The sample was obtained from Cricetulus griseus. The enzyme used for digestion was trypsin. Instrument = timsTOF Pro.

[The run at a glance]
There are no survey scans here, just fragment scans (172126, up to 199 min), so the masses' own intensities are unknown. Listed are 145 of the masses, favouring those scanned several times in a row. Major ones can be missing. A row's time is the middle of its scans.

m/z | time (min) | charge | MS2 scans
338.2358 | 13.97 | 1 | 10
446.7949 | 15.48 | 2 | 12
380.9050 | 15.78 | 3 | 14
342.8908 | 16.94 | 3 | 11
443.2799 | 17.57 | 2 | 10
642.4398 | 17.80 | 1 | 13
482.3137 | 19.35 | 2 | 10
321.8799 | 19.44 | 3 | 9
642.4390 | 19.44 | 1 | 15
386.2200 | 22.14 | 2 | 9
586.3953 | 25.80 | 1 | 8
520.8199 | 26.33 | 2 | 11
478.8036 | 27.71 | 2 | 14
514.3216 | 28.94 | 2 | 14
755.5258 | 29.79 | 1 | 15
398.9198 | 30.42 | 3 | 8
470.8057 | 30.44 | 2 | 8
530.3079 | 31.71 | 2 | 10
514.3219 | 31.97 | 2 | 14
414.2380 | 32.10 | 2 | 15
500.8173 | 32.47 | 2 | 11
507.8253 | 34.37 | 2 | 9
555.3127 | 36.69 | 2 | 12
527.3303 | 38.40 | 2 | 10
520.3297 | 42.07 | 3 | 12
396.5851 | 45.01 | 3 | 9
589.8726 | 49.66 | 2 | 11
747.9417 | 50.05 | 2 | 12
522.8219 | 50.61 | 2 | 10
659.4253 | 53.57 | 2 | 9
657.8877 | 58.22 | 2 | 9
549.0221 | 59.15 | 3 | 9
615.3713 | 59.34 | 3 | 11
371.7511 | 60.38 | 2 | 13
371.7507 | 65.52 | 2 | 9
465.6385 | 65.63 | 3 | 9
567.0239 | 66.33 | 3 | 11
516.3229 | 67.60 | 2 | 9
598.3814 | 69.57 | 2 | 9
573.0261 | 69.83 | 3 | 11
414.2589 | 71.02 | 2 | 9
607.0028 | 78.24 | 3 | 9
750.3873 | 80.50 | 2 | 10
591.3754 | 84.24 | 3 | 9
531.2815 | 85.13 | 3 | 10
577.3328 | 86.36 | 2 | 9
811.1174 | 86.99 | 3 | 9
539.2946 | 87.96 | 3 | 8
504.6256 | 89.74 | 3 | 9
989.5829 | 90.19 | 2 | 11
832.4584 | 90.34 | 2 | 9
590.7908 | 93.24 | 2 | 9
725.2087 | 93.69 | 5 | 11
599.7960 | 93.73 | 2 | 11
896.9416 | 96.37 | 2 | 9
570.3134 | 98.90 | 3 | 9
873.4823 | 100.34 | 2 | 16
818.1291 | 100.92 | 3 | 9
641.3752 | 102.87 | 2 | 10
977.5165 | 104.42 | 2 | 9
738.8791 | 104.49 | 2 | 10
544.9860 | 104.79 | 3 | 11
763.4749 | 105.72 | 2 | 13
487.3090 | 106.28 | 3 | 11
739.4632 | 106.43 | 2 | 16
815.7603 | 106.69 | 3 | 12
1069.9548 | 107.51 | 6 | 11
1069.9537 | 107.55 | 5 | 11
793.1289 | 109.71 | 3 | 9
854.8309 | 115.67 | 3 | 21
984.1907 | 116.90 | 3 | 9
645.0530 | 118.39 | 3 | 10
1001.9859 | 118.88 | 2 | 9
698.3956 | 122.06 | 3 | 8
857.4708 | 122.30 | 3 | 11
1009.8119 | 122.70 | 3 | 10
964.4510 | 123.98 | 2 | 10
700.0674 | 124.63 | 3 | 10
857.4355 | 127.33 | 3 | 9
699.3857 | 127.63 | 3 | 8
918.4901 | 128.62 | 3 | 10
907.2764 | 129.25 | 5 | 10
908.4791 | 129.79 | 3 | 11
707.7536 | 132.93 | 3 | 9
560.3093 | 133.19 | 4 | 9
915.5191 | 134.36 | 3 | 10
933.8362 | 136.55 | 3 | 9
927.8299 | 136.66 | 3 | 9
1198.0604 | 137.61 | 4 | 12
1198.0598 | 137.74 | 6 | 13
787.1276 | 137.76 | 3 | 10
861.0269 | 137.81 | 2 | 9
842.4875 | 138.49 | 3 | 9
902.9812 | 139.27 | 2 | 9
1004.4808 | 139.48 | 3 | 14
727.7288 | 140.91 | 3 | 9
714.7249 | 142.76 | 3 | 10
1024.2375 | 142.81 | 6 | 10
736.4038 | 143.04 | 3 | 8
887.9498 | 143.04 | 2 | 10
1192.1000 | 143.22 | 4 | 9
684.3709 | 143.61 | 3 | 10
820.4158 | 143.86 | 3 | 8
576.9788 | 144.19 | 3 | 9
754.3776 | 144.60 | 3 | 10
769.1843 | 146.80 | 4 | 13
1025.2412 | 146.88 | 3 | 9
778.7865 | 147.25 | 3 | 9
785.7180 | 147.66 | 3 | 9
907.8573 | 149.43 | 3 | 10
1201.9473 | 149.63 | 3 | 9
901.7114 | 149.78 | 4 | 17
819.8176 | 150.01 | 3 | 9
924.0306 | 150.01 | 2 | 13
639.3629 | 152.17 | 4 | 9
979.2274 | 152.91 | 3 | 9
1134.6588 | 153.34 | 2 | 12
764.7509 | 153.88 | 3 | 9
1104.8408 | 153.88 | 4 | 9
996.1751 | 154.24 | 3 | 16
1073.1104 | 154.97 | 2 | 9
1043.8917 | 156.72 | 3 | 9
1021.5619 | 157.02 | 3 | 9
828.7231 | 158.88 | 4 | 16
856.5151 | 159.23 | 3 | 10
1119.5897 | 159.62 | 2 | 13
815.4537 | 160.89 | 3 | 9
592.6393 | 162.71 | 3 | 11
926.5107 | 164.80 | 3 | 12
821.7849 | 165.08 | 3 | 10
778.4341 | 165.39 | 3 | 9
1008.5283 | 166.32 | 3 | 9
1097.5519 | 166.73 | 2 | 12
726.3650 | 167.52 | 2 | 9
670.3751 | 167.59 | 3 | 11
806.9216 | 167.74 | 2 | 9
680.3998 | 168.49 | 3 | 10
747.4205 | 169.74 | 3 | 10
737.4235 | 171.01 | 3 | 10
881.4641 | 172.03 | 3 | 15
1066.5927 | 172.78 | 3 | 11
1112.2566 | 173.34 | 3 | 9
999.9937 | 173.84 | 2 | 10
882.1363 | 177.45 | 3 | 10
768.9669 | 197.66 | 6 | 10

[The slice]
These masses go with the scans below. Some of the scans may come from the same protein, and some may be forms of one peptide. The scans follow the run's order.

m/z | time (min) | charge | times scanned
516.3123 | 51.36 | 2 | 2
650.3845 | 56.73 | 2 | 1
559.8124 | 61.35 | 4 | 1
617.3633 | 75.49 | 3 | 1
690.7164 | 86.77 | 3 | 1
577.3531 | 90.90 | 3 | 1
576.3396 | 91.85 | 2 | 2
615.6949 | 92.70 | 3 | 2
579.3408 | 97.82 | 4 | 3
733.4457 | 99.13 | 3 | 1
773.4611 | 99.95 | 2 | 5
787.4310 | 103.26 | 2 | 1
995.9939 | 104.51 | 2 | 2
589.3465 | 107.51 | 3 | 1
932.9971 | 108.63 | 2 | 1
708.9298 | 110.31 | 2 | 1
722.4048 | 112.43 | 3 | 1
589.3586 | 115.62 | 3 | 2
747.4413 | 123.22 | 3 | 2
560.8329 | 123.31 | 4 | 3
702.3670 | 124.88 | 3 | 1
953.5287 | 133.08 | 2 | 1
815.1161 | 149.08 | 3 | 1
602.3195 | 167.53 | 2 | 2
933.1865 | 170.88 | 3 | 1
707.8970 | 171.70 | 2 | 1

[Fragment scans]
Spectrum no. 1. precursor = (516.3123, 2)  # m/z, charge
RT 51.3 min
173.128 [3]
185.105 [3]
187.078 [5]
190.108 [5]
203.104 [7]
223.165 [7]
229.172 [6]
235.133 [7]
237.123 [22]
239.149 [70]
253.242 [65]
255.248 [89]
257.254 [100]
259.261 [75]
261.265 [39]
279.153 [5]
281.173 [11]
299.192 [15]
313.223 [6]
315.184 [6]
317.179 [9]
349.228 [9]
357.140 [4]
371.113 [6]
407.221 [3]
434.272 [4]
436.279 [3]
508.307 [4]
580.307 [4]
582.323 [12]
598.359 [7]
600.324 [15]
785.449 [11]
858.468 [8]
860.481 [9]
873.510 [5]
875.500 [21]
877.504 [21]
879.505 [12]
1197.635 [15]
Candidate: not identified

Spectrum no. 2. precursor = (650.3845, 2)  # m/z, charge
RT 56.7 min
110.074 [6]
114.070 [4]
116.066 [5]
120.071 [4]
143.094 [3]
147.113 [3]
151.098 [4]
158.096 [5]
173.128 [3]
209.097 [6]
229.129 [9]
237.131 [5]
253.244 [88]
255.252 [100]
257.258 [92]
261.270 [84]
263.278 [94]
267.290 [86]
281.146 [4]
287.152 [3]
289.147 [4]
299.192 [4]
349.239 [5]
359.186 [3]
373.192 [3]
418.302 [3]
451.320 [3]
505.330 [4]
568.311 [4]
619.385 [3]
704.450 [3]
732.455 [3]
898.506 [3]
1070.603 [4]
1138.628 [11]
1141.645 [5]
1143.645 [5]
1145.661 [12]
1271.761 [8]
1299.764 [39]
Candidate: unassigned

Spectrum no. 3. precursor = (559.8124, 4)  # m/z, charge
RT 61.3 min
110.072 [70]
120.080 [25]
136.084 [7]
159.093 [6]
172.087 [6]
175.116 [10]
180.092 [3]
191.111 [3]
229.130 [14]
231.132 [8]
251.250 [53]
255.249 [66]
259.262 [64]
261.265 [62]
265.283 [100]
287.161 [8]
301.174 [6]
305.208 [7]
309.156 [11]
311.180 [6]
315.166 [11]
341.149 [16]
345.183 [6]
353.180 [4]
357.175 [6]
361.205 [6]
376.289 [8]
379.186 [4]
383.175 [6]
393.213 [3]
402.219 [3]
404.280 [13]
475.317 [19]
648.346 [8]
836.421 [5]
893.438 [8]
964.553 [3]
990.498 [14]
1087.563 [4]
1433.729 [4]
Candidate: [+304.2071]-VAHSDK[+304.2071]PGSTSAAPFR (highly likely)
What each peak is:
m/z 110.072: imm(H)
m/z 120.080: imm(F)
m/z 175.116: y1
m/z 376.289: a1
m/z 402.219: y3-NH3
m/z 404.280: b1
m/z 475.317: b2
m/z 648.346: y6
m/z 836.421: y8
m/z 893.438: y9
m/z 990.498: y10

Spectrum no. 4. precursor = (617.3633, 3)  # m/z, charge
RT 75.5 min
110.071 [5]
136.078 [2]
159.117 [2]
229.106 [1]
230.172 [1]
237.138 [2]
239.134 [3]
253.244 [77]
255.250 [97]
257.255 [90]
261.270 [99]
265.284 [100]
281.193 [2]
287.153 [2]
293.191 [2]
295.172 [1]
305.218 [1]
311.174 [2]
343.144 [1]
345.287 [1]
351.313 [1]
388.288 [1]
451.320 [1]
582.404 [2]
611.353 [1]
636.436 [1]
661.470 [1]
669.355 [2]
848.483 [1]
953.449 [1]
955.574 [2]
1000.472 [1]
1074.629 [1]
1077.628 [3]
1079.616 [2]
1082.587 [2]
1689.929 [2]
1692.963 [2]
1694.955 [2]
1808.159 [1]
Candidate: [+304.2071]-K[+304.2071]LMEEC[+57.0215]K[+304.2071] (highly likely)
What each peak is:
m/z 451.320: y1
m/z 611.353: y2
m/z 1000.472: y5

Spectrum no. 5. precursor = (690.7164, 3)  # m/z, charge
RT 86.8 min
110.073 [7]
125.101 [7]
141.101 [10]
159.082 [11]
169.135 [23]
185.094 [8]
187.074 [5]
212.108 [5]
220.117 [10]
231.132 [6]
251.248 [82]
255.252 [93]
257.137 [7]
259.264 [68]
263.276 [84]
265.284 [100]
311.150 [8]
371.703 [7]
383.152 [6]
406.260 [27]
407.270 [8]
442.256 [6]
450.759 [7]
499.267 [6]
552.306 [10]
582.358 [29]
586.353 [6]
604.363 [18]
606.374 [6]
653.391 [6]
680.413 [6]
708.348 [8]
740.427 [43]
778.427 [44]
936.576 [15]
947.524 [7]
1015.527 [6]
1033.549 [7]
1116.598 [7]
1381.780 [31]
Candidate: [+304.2071]-TPTSSPASTPVSAMK[+304.2071] (almost certain)
What each peak is:
m/z 406.260: b1
m/z 582.358: y2
m/z 586.353: b3-H2O
m/z 604.363: b3
m/z 653.391: y3
m/z 740.427: y4
m/z 778.427: b5
m/z 1015.527: b8-H2O
m/z 1033.549: b8
m/z 1116.598: b9-H2O

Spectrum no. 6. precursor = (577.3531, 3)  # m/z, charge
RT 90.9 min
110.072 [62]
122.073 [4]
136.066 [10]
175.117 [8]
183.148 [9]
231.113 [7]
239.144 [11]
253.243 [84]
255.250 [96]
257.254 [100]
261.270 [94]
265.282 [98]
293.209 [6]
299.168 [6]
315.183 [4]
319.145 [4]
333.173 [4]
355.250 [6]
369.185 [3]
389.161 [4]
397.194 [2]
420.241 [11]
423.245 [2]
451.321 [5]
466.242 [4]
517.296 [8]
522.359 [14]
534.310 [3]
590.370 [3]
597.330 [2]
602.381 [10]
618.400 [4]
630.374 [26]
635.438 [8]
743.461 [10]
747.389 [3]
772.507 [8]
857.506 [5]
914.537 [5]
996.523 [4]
Candidate: [+304.2071]-DPIINTHLAK[+304.2071] (almost certain)
What each peak is:
m/z 110.072: imm(H)
m/z 420.241: b1
m/z 451.321: y1
m/z 466.242: internal-INTH
m/z 517.296: b2
m/z 522.359: y2
m/z 602.381: a3
m/z 630.374: b3
m/z 635.438: y3
m/z 743.461: b4
m/z 772.507: y4
m/z 857.506: b5

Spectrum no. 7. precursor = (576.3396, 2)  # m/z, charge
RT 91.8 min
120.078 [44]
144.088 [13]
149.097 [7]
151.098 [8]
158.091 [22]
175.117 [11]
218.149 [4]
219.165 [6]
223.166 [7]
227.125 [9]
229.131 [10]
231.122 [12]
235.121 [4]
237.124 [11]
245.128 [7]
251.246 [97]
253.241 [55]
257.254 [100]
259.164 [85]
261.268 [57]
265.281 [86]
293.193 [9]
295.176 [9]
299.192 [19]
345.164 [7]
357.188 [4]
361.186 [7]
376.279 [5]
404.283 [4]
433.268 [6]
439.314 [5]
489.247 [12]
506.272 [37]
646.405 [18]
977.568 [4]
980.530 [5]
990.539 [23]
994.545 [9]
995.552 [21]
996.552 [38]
Candidate: [+304.2071]-VIEPFSR (highly likely)
What each peak is:
m/z 120.078: imm(F)
m/z 158.091: y1-NH3
m/z 175.117: y1
m/z 245.128: y2-NH3
m/z 404.283: b1
m/z 489.247: y4-NH3
m/z 506.272: y4
m/z 646.405: b3
m/z 977.568: b6

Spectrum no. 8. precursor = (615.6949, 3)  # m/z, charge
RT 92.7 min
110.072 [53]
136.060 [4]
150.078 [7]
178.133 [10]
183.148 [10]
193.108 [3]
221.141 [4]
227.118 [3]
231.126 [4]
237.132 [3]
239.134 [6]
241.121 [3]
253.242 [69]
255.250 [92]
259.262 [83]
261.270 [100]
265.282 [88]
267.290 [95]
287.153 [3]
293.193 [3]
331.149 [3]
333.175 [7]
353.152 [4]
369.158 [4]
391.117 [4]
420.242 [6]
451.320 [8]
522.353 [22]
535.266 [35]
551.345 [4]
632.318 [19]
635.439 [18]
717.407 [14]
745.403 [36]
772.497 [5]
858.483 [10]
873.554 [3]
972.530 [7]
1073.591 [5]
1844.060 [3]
Against scan 6, this peptide measures about 115.03 Da heavier. The peaks in common include scan 6's b1, y1, y2, y3 and y4. Shifted by that mass: that scan's b2 to 632.318 (b3 here), b3 to 745.403 (b4 here), b4 to 858.483 (b5 here), b5 to 972.530 (b6 here).
Candidate: [+304.2071]-DDPIINTHLAK[+304.2071] (almost certain)
What each peak is:
m/z 110.072: imm(H)
m/z 420.242: b1
m/z 451.320: y1
m/z 522.353: y2
m/z 535.266: b2
m/z 632.318: b3
m/z 635.439: y3
m/z 717.407: a4
m/z 745.403: b4
m/z 772.497: y4
m/z 858.483: b5
m/z 873.554: y5
m/z 972.530: b6
m/z 1073.591: b7

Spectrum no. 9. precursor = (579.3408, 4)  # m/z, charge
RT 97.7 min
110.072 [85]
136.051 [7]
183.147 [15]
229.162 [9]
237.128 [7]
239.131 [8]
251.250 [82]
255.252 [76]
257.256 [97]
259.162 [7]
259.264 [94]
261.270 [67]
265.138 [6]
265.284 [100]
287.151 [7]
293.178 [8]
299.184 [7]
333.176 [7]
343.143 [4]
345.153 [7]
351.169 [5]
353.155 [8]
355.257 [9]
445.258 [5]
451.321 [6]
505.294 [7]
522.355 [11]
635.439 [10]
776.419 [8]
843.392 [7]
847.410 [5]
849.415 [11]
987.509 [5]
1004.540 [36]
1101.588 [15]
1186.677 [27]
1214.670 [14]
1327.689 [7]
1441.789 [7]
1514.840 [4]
Against scan 8, the neutral mass is about 469.27 Da heavier. The peaks in common include scan 8's y1, y2 and y3. Moved by the same mass: that scan's b2 to 1004.540 (b6 here), b3 to 1101.588 (b7 here), b4 to 1214.670 (b8 here), b6 to 1441.789 (b10 here).
Candidate: [+304.2071]-AELRDDPIINTHLAK[+304.2071] (almost certain)
What each peak is:
m/z 110.072: imm(H)
m/z 353.155: internal-NTH
m/z 445.258: b5²⁺
m/z 451.321: y1
m/z 505.294: b2
m/z 522.355: y2
m/z 635.439: y3
m/z 987.509: b6-NH3
m/z 1004.540: b6
m/z 1101.588: b7
m/z 1186.677: a8
m/z 1214.670: b8
m/z 1441.789: b10

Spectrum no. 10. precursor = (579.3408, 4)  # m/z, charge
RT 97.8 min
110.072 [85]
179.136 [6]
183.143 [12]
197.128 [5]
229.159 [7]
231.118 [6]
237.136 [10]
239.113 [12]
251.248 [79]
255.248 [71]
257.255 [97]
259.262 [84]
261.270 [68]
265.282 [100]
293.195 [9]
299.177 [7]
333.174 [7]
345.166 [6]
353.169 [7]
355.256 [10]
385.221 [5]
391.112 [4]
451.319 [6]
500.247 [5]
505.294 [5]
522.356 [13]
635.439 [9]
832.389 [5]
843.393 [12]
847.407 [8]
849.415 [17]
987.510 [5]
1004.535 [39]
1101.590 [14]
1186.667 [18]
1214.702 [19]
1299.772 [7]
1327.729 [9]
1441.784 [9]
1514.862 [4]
The same precursor as scan 9 and at about the same time. Shared peaks include scan 9's b2, b6, b7, b10, y1, y2 and y3.
Candidate: [+304.2071]-AELRDDPIINTHLAK[+304.2071] (almost certain)
What each peak is:
m/z 110.072: imm(H)
m/z 385.221: internal-LRD
m/z 451.319: y1
m/z 500.247: internal-LRDD
m/z 505.294: b2
m/z 522.356: y2
m/z 635.439: y3
m/z 987.510: b6-NH3
m/z 1004.535: b6
m/z 1101.590: b7
m/z 1327.729: b9
m/z 1441.784: b10

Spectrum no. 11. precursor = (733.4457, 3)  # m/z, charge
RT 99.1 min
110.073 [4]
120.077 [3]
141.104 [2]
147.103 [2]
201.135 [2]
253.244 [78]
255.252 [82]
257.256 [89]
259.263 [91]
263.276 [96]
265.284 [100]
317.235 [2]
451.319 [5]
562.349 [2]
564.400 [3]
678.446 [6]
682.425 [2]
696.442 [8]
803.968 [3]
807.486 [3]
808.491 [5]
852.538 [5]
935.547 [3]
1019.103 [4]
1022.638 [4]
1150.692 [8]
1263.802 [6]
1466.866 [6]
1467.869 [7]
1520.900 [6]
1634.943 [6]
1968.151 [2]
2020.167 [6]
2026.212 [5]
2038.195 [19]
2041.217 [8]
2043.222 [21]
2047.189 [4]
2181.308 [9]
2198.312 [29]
Candidate: [+304.2071]-K[+304.2071]DLGQLQENLK[+304.2071] (highly likely)
What each peak is:
m/z 451.319: y1
m/z 564.400: y2
m/z 678.446: y3
m/z 696.442: b7²⁺
m/z 807.486: y4
m/z 852.538: b2
m/z 935.547: y5
m/z 1022.638: b4
m/z 1150.692: b5
m/z 1263.802: b6
m/z 1520.900: b8
m/z 1634.943: b9

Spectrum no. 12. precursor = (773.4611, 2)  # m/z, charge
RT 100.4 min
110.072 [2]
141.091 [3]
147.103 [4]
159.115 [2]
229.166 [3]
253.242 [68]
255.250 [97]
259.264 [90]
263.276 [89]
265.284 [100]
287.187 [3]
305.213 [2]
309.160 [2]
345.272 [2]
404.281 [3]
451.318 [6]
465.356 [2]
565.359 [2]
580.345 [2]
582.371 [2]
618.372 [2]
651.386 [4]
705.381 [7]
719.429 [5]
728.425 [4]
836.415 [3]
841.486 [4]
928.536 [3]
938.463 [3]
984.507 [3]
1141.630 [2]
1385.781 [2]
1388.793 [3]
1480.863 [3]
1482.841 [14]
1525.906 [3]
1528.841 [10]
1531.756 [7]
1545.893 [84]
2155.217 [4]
Candidate: [+304.2071]-VVDSLYNK[+304.2071] (highly likely)
What each peak is:
m/z 305.213: cleaved tag
m/z 404.281: b1
m/z 451.318: y1
m/z 565.359: y2
m/z 618.372: b3
m/z 728.425: y3
m/z 928.536: y5

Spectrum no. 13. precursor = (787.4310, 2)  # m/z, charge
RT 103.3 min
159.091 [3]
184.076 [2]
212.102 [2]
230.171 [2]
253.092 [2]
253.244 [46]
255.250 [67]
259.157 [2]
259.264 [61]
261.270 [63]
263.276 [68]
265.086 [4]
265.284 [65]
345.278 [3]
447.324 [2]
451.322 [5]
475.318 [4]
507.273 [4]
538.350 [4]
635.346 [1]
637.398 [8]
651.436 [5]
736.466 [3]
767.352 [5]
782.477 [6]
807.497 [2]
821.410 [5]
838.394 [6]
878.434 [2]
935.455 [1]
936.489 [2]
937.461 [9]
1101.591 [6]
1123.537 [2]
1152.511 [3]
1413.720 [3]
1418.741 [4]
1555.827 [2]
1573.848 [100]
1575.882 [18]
Candidate: [+304.2071]-SDMEAVWK[+304.2071] (more likely than not)
What each peak is:
m/z 159.091: imm(W)
m/z 451.322: y1
m/z 507.273: b2
m/z 637.398: y2
m/z 736.466: y3
m/z 767.352: b4
m/z 807.497: y4
m/z 838.394: b5
m/z 937.461: b6
m/z 1123.537: b7
m/z 1573.848: precursor

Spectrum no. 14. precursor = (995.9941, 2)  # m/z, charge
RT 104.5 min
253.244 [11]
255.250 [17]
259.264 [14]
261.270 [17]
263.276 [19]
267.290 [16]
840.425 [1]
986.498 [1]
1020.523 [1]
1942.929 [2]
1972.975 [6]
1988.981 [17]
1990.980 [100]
Candidate: [+304.2071]-C[+57.0215]VFEMPNENDK[+304.2071] (about even)
What each peak is:
m/z 840.425: b4
m/z 1020.523: y6
m/z 1990.980: precursor

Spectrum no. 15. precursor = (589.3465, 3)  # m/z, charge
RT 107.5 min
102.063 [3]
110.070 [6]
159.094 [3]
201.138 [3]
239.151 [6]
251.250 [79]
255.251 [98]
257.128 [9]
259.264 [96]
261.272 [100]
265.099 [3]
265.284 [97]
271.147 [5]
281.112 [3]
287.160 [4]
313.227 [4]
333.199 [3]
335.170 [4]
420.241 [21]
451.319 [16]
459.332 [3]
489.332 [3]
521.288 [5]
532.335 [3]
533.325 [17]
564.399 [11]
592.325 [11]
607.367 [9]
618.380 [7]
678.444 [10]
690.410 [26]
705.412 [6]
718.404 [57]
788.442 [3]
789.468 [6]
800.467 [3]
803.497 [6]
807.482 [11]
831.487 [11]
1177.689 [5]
Against scan 11, this peptide measures about 432.30 Da lighter. Recurring here: that scan's y1, y2, y3 and y4. Shifted by that mass: scan 11's b2 to 420.241 (b1 here), b5 to 718.404 (b4 here), b6 to 831.487 (b5 here).
Candidate: [+304.2071]-DLGQLQENLK[+304.2071] (almost certain)
What each peak is:
m/z 420.241: b1
m/z 451.319: y1
m/z 533.325: b2
m/z 564.399: y2
m/z 678.444: y3
m/z 690.410: a4
m/z 718.404: b4
m/z 789.468: y4-H2O
m/z 803.497: a5
m/z 807.482: y4
m/z 831.487: b5

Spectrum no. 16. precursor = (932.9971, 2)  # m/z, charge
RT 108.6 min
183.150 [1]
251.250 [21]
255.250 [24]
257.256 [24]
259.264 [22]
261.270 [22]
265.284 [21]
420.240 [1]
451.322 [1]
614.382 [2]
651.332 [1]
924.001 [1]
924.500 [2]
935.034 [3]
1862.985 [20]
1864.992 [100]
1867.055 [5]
Candidate: [+304.2071]-DSGSPLQFDYK[+304.2071] (highly likely)
What each peak is:
m/z 420.240: b1
m/z 451.322: y1
m/z 614.382: y2
m/z 651.332: b4
m/z 924.001: precursor-H2O²⁺
m/z 924.500: precursor-NH3²⁺
m/z 1864.992: precursor

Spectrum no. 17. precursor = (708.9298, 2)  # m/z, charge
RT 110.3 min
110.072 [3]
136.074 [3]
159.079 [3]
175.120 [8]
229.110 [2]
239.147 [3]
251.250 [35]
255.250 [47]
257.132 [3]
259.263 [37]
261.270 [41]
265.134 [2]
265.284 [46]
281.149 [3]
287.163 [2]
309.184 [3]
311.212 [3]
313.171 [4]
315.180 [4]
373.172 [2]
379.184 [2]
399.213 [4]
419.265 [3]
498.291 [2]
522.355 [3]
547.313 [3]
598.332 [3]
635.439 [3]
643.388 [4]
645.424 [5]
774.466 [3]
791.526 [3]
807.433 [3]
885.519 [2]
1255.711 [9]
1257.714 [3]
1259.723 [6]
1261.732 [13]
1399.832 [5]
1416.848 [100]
Candidate: [+304.2071]-NLLEQNLIR (more likely than not)
What each peak is:
m/z 175.120: y1
m/z 419.265: b1
m/z 643.388: y5
m/z 645.424: b3
m/z 774.466: b4
m/z 885.519: y7
m/z 1416.848: precursor

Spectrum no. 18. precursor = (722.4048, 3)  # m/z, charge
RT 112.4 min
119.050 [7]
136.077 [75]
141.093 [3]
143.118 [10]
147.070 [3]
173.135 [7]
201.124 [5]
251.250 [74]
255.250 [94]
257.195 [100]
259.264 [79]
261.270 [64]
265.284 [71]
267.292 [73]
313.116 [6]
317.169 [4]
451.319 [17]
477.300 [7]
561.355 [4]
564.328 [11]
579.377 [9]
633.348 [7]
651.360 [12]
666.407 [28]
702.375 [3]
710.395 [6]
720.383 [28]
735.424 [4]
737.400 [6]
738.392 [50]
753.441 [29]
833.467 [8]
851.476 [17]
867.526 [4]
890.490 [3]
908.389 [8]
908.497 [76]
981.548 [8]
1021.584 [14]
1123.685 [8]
Candidate: [+304.2071]-TASSSLGLYDLSSQK[+304.2071] (almost certain)
What each peak is:
m/z 136.077: imm(Y)
m/z 451.319: y1
m/z 477.300: b2
m/z 564.328: b3
m/z 579.377: y2
m/z 633.348: b4-H2O
m/z 651.360: b4
m/z 666.407: y3
m/z 710.395: a5
m/z 720.383: b5-H2O
m/z 735.424: y4-H2O
m/z 738.392: b5
m/z 753.441: y4
m/z 833.467: b6-H2O
m/z 851.476: b6
m/z 890.490: b7-H2O
m/z 908.497: b7
m/z 981.548: y6
m/z 1021.584: b8

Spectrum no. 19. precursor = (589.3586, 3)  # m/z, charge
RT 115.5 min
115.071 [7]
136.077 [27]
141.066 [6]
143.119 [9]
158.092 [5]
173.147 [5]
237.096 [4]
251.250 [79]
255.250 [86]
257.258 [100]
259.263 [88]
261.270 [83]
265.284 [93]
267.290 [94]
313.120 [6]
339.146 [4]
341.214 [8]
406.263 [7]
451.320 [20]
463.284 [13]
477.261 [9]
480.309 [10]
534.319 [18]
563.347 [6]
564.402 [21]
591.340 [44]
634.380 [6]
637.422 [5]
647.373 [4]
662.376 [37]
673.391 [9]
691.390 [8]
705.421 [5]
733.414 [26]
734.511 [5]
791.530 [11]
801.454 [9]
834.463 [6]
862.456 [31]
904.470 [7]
Candidate: [+304.2071]-TGQAAELGGLLK[+304.2071] (almost certain)
What each peak is:
m/z 406.263: b1
m/z 451.320: y1
m/z 463.284: b2
m/z 563.347: a3
m/z 564.402: y2
m/z 591.340: b3
m/z 634.380: a4
m/z 662.376: b4
m/z 705.421: a5
m/z 733.414: b5
m/z 734.511: y4
m/z 791.530: y5
m/z 834.463: a6
m/z 862.456: b6

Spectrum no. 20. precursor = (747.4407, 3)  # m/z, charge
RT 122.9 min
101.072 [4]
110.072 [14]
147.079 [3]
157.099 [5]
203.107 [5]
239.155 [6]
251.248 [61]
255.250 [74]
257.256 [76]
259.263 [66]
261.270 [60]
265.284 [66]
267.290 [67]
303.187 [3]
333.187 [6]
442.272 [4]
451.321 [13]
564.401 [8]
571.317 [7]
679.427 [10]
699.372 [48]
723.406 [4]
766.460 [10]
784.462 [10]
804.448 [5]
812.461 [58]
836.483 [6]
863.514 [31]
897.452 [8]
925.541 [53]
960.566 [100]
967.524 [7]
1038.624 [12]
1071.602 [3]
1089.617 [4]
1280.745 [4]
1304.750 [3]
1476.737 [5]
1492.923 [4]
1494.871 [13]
Candidate: [+304.2071]-HEQILILEPPSDLK[+304.2071] (almost certain)
What each peak is:
m/z 101.072: imm(Q)
m/z 110.072: imm(H)
m/z 442.272: b1
m/z 451.321: y1
m/z 564.401: y2
m/z 571.317: b2
m/z 679.427: y3
m/z 699.372: b3
m/z 766.460: y4
m/z 784.462: a4
m/z 812.461: b4
m/z 863.514: y5
m/z 925.541: b5
m/z 960.566: y6
m/z 1038.624: b6
m/z 1071.602: y7-H2O
m/z 1089.617: y7
m/z 1280.745: b8

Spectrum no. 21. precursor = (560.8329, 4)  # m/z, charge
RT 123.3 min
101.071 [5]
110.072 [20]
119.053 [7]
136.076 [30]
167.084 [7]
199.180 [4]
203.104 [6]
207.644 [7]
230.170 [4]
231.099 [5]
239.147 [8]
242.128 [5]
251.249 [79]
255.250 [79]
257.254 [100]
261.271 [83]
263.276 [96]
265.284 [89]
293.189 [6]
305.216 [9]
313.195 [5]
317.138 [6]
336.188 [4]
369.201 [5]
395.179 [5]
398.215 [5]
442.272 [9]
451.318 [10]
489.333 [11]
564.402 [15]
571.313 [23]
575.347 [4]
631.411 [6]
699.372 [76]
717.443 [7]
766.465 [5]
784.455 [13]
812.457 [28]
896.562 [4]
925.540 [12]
The same neutral mass as scan 20, in a different charge state and at about the same time. The peaks in common include scan 20's b1, b2, b3, b4, b5, y1, y2 and y4.
Candidate: [+304.2071]-HEQILILEPPSDLK[+304.2071] (almost certain)
What each peak is:
m/z 101.071: imm(Q)
m/z 110.072: imm(H)
m/z 305.216: cleaved tag
m/z 398.215: b4-NH3²⁺
m/z 442.272: b1
m/z 451.318: y1
m/z 564.402: y2
m/z 571.313: b2
m/z 699.372: b3
m/z 766.465: y4
m/z 812.457: b4
m/z 925.540: b5

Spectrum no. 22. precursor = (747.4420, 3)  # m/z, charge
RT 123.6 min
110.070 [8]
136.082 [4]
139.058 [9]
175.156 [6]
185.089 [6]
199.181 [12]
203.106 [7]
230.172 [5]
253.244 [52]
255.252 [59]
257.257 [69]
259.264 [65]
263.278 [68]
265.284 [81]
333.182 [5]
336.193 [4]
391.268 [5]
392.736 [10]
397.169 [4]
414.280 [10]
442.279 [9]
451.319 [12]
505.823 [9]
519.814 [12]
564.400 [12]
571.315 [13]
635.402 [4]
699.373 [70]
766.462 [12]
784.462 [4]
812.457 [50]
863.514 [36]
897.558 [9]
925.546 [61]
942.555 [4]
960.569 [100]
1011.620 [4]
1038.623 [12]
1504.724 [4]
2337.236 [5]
The same neutral mass as scan 21, at another charge and at about the same time. The peaks in common include that scan's b2, b3, b4, b5, y1, y2 and y4.
Candidate: [+304.2071]-HEQILILEPPSDLK[+304.2071] (almost certain)
What each peak is:
m/z 110.070: imm(H)
m/z 397.169: internal-PPSD
m/z 414.280: a1
m/z 451.319: y1
m/z 519.814: b6²⁺
m/z 564.400: y2
m/z 571.315: b2
m/z 699.373: b3
m/z 766.462: y4
m/z 784.462: a4
m/z 812.457: b4
m/z 863.514: y5
m/z 925.546: b5
m/z 942.555: y6-H2O
m/z 960.569: y6
m/z 1038.623: b6

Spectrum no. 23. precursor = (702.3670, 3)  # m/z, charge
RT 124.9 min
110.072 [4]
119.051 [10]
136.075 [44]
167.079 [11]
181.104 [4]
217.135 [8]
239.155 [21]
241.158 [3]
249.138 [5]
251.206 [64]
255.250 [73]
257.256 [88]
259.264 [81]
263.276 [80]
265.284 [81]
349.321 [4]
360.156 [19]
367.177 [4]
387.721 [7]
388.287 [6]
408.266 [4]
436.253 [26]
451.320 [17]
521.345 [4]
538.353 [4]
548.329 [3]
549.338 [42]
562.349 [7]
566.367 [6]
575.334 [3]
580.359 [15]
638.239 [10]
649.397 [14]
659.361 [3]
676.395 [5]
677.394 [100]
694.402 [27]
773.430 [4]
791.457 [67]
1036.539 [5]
Candidate: [+304.2071]-MLQPFDYDPNEK[+304.2071] (almost certain)
What each peak is:
m/z 136.075: imm(Y)
m/z 360.156: internal-PFD
m/z 387.721: y4-NH3²⁺
m/z 436.253: b1
m/z 451.320: y1
m/z 521.345: a2
m/z 549.338: b2
m/z 562.349: y2-H2O
m/z 580.359: y2
m/z 638.239: internal-PFDYD
m/z 649.397: a3
m/z 676.395: y3-H2O
m/z 677.394: b3
m/z 694.402: y3
m/z 791.457: y4
m/z 1036.539: b6

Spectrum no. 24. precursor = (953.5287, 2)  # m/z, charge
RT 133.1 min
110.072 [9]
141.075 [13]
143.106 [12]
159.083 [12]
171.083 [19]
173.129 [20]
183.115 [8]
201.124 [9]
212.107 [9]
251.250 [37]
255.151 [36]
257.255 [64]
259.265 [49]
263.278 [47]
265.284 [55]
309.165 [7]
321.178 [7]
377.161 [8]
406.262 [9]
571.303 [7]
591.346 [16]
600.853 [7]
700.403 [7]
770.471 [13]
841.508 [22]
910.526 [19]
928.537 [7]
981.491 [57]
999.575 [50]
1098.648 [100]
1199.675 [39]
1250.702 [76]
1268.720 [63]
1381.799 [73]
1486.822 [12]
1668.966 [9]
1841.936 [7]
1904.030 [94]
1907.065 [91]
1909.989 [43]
Candidate: [+304.2071]-TPPGIASAVTSISTVSN (almost certain)
What each peak is:
m/z 406.262: b1
m/z 770.471: b5
m/z 841.508: b6
m/z 910.526: b7-H2O
m/z 928.537: b7
m/z 999.575: b8
m/z 1098.648: b9
m/z 1199.675: b10
m/z 1268.720: b11-H2O
m/z 1381.799: b12-H2O
m/z 1486.822: b13
m/z 1668.966: b15-H2O

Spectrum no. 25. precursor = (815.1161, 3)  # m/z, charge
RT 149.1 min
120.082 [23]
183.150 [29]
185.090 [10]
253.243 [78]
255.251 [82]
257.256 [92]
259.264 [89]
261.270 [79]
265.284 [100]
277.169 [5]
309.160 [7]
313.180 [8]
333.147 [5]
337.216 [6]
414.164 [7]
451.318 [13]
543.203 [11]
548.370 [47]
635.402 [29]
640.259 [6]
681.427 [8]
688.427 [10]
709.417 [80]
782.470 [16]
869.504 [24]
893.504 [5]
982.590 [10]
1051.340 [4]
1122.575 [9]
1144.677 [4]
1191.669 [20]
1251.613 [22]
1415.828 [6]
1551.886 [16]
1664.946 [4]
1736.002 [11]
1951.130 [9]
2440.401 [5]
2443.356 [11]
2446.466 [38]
Candidate: [+304.2071]-FSGLPSNDEPILSFSPK[+304.2071] (almost certain)
What each peak is:
m/z 120.082: imm(F)
m/z 451.318: y1
m/z 543.203: internal-PSNDE
m/z 548.370: y2
m/z 635.402: y3
m/z 640.259: internal-PSNDEP
m/z 681.427: a4
m/z 709.417: b4
m/z 782.470: y4
m/z 869.504: y5
m/z 893.504: b6
m/z 982.590: y6
m/z 1122.575: b8
m/z 1251.613: b9

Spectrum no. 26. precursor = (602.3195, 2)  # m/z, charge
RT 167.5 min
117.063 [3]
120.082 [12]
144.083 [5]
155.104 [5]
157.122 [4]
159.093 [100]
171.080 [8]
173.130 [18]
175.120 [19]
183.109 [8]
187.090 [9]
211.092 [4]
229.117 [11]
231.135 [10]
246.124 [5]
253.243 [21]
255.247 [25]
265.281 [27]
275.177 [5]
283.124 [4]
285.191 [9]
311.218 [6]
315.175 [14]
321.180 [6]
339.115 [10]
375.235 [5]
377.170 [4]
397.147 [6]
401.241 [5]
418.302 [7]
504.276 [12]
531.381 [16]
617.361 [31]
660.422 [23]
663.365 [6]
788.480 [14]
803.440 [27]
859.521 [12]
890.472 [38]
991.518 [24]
Candidate: [+42.0106]-AVTSWLESLR (almost certain)
What each peak is:
m/z 159.093: imm(W)
m/z 175.120: y1
m/z 375.235: y3
m/z 504.276: y4
m/z 617.361: y5
m/z 803.440: y6
m/z 890.472: y7
m/z 991.518: y8

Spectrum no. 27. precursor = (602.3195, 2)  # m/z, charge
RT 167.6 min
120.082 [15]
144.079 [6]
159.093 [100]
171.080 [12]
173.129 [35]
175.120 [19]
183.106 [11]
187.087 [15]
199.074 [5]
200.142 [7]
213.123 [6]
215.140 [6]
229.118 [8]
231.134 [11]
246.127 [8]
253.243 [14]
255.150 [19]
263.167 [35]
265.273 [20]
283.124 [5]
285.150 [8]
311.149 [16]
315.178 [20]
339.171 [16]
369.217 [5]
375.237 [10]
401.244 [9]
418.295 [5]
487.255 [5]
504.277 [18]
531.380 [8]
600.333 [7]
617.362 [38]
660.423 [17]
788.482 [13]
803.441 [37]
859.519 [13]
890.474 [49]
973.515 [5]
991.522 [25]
Same precursor as scan 26 and at about the same time. Shared peaks include scan 26's y1, y3, y4, y5, y6, y7 and y8.
Candidate: [+42.0106]-AVTSWLESLR (almost certain)
What each peak is:
m/z 159.093: imm(W)
m/z 175.120: y1
m/z 213.123: b2
m/z 375.237: y3
m/z 487.255: y4-NH3
m/z 504.277: y4
m/z 600.333: y5-NH3
m/z 617.362: y5
m/z 803.441: y6
m/z 890.474: y7
m/z 973.515: y8-H2O
m/z 991.522: y8

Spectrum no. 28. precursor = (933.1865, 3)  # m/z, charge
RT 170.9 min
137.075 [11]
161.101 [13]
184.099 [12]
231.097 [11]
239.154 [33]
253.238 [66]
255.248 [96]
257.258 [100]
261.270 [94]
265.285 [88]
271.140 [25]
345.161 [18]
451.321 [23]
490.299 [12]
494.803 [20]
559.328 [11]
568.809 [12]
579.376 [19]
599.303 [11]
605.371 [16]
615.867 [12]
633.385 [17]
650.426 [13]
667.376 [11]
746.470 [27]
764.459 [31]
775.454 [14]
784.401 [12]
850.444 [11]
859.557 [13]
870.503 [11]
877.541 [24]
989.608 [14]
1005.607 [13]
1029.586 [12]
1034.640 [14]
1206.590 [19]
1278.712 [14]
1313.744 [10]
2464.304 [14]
Candidate: [+304.2071]-LSQLIEELTTSGESQLNAQK[+304.2071] (almost certain)
What each peak is:
m/z 451.321: y1
m/z 579.376: y2
m/z 633.385: b3
m/z 650.426: y3
m/z 746.470: b4
m/z 764.459: y4
m/z 784.401: y12²⁺
m/z 859.557: b5
m/z 877.541: y5
m/z 1005.607: y6
m/z 1278.712: y9
m/z 1313.744: b9-H2O

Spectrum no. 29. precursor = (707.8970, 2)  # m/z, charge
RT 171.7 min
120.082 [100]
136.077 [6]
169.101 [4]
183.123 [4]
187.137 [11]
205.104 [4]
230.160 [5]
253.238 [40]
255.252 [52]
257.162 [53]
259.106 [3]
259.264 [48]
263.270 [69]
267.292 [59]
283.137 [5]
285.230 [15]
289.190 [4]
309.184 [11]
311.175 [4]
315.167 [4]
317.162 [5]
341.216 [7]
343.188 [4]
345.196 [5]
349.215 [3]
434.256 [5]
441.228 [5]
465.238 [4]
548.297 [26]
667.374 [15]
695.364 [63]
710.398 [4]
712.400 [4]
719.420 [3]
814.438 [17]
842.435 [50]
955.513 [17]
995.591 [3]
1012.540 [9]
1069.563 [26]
Candidate: [+304.2071]-ENFFLGGITL (almost certain)
What each peak is:
m/z 120.082: imm(F)
m/z 341.216: internal-LGGI
m/z 434.256: b1
m/z 548.297: b2
m/z 667.374: a3
m/z 695.364: b3
m/z 814.438: a4
m/z 842.435: b4
m/z 955.513: b5
m/z 1012.540: b6
m/z 1069.563: b7

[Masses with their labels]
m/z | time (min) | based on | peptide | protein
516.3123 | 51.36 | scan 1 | no label | -
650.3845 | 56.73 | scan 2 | no label | -
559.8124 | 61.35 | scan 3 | [+304.2071]-VAHSDK[+304.2071]PGSTSAAPFR | Vapa
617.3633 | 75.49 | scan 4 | [+304.2071]-K[+304.2071]LMEEC[+57.0215]K[+304.2071] | Vapa
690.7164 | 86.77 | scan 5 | [+304.2071]-TPTSSPASTPVSAMK[+304.2071] | Rrp1b
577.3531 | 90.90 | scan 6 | [+304.2071]-DPIINTHLAK[+304.2071] | Psmd11
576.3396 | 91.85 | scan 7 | [+304.2071]-VIEPFSR | Psmd11
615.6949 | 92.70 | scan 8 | [+304.2071]-DDPIINTHLAK[+304.2071] | Psmd11
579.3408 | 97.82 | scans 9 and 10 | [+304.2071]-AELRDDPIINTHLAK[+304.2071] | Psmd11
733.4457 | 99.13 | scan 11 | [+304.2071]-K[+304.2071]DLGQLQENLK[+304.2071] | Ccar1
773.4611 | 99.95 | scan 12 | [+304.2071]-VVDSLYNK[+304.2071] | Psmd11
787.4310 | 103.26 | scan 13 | [+304.2071]-SDMEAVWK[+304.2071] (uncertain) | Vapa, if the peptide is right
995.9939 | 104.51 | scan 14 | [+304.2071]-C[+57.0215]VFEMPNENDK[+304.2071] (uncertain) | Vapa, if the peptide is right
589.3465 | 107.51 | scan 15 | [+304.2071]-DLGQLQENLK[+304.2071] | Ccar1
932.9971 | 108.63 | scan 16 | [+304.2071]-DSGSPLQFDYK[+304.2071] | Rrp1b
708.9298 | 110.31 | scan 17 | [+304.2071]-NLLEQNLIR (uncertain) | Psmd11, if the peptide is right
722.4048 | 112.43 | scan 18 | [+304.2071]-TASSSLGLYDLSSQK[+304.2071] | Rrp1b
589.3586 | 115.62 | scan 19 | [+304.2071]-TGQAAELGGLLK[+304.2071] | Psmd11
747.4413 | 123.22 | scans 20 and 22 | [+304.2071]-HEQILILEPPSDLK[+304.2071] | Vapa
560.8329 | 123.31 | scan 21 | [+304.2071]-HEQILILEPPSDLK[+304.2071] | Vapa
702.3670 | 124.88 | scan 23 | [+304.2071]-MLQPFDYDPNEK[+304.2071] | Vapa
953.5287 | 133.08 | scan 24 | [+304.2071]-TPPGIASAVTSISTVSN | Vapa
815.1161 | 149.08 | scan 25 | [+304.2071]-FSGLPSNDEPILSFSPK[+304.2071] | Pik3c2a
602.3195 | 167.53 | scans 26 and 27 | [+42.0106]-AVTSWLESLR | Dpcd
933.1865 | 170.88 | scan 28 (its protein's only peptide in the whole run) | [+304.2071]-LSQLIEELTTSGESQLNAQK[+304.2071] | Uvssa (rests on one peptide)
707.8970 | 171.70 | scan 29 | [+304.2071]-ENFFLGGITL | Pik3c2a

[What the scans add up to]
- Scans 3, 4, 20, 21, 22, 23 and 24: 5 peptides of Vesicle-associated membrane protein-associated protein A (Vapa, A0A9J7FD42). These scans cover residues 11-24, 79-90, 142-158, 215-221 and 247-262 of its 290 residues. Scans 13 and 14 may belong here too.
- Scans 5, 16 and 18: 3 peptides of Ribosomal RNA processing protein 1 homolog B isoform X2 (Rrp1b, A0A8C2LUX2). These scans cover residues 289-299, 566-580 and 715-729 of its 745 residues.
- Scans 6, 7, 8, 9, 10, 12 and 19: 6 peptides of 26S proteasome non-ATPase regulatory subunit 11 (Psmd11, A0A8C2M5J1). These scans cover residues 60-71, 311-325, 338-344 and 410-417 of its 422 residues. Scan 17 may belong here too.
- Scans 11 and 15: 2 peptides of Cell division cycle and apoptosis regulator protein 1 (Ccar1, A0A8C2MN40). These scans cover residues 1088-1098 of its 1150 residues.
- Scans 25 and 29: 2 peptides of Phosphatidylinositol 4-phosphate 3-kinase C2 domain-containing subunit alpha (Pik3c2a, A0A8C2LR00). These scans cover residues 1398-1414 and 1654-1663 of its 1686 residues.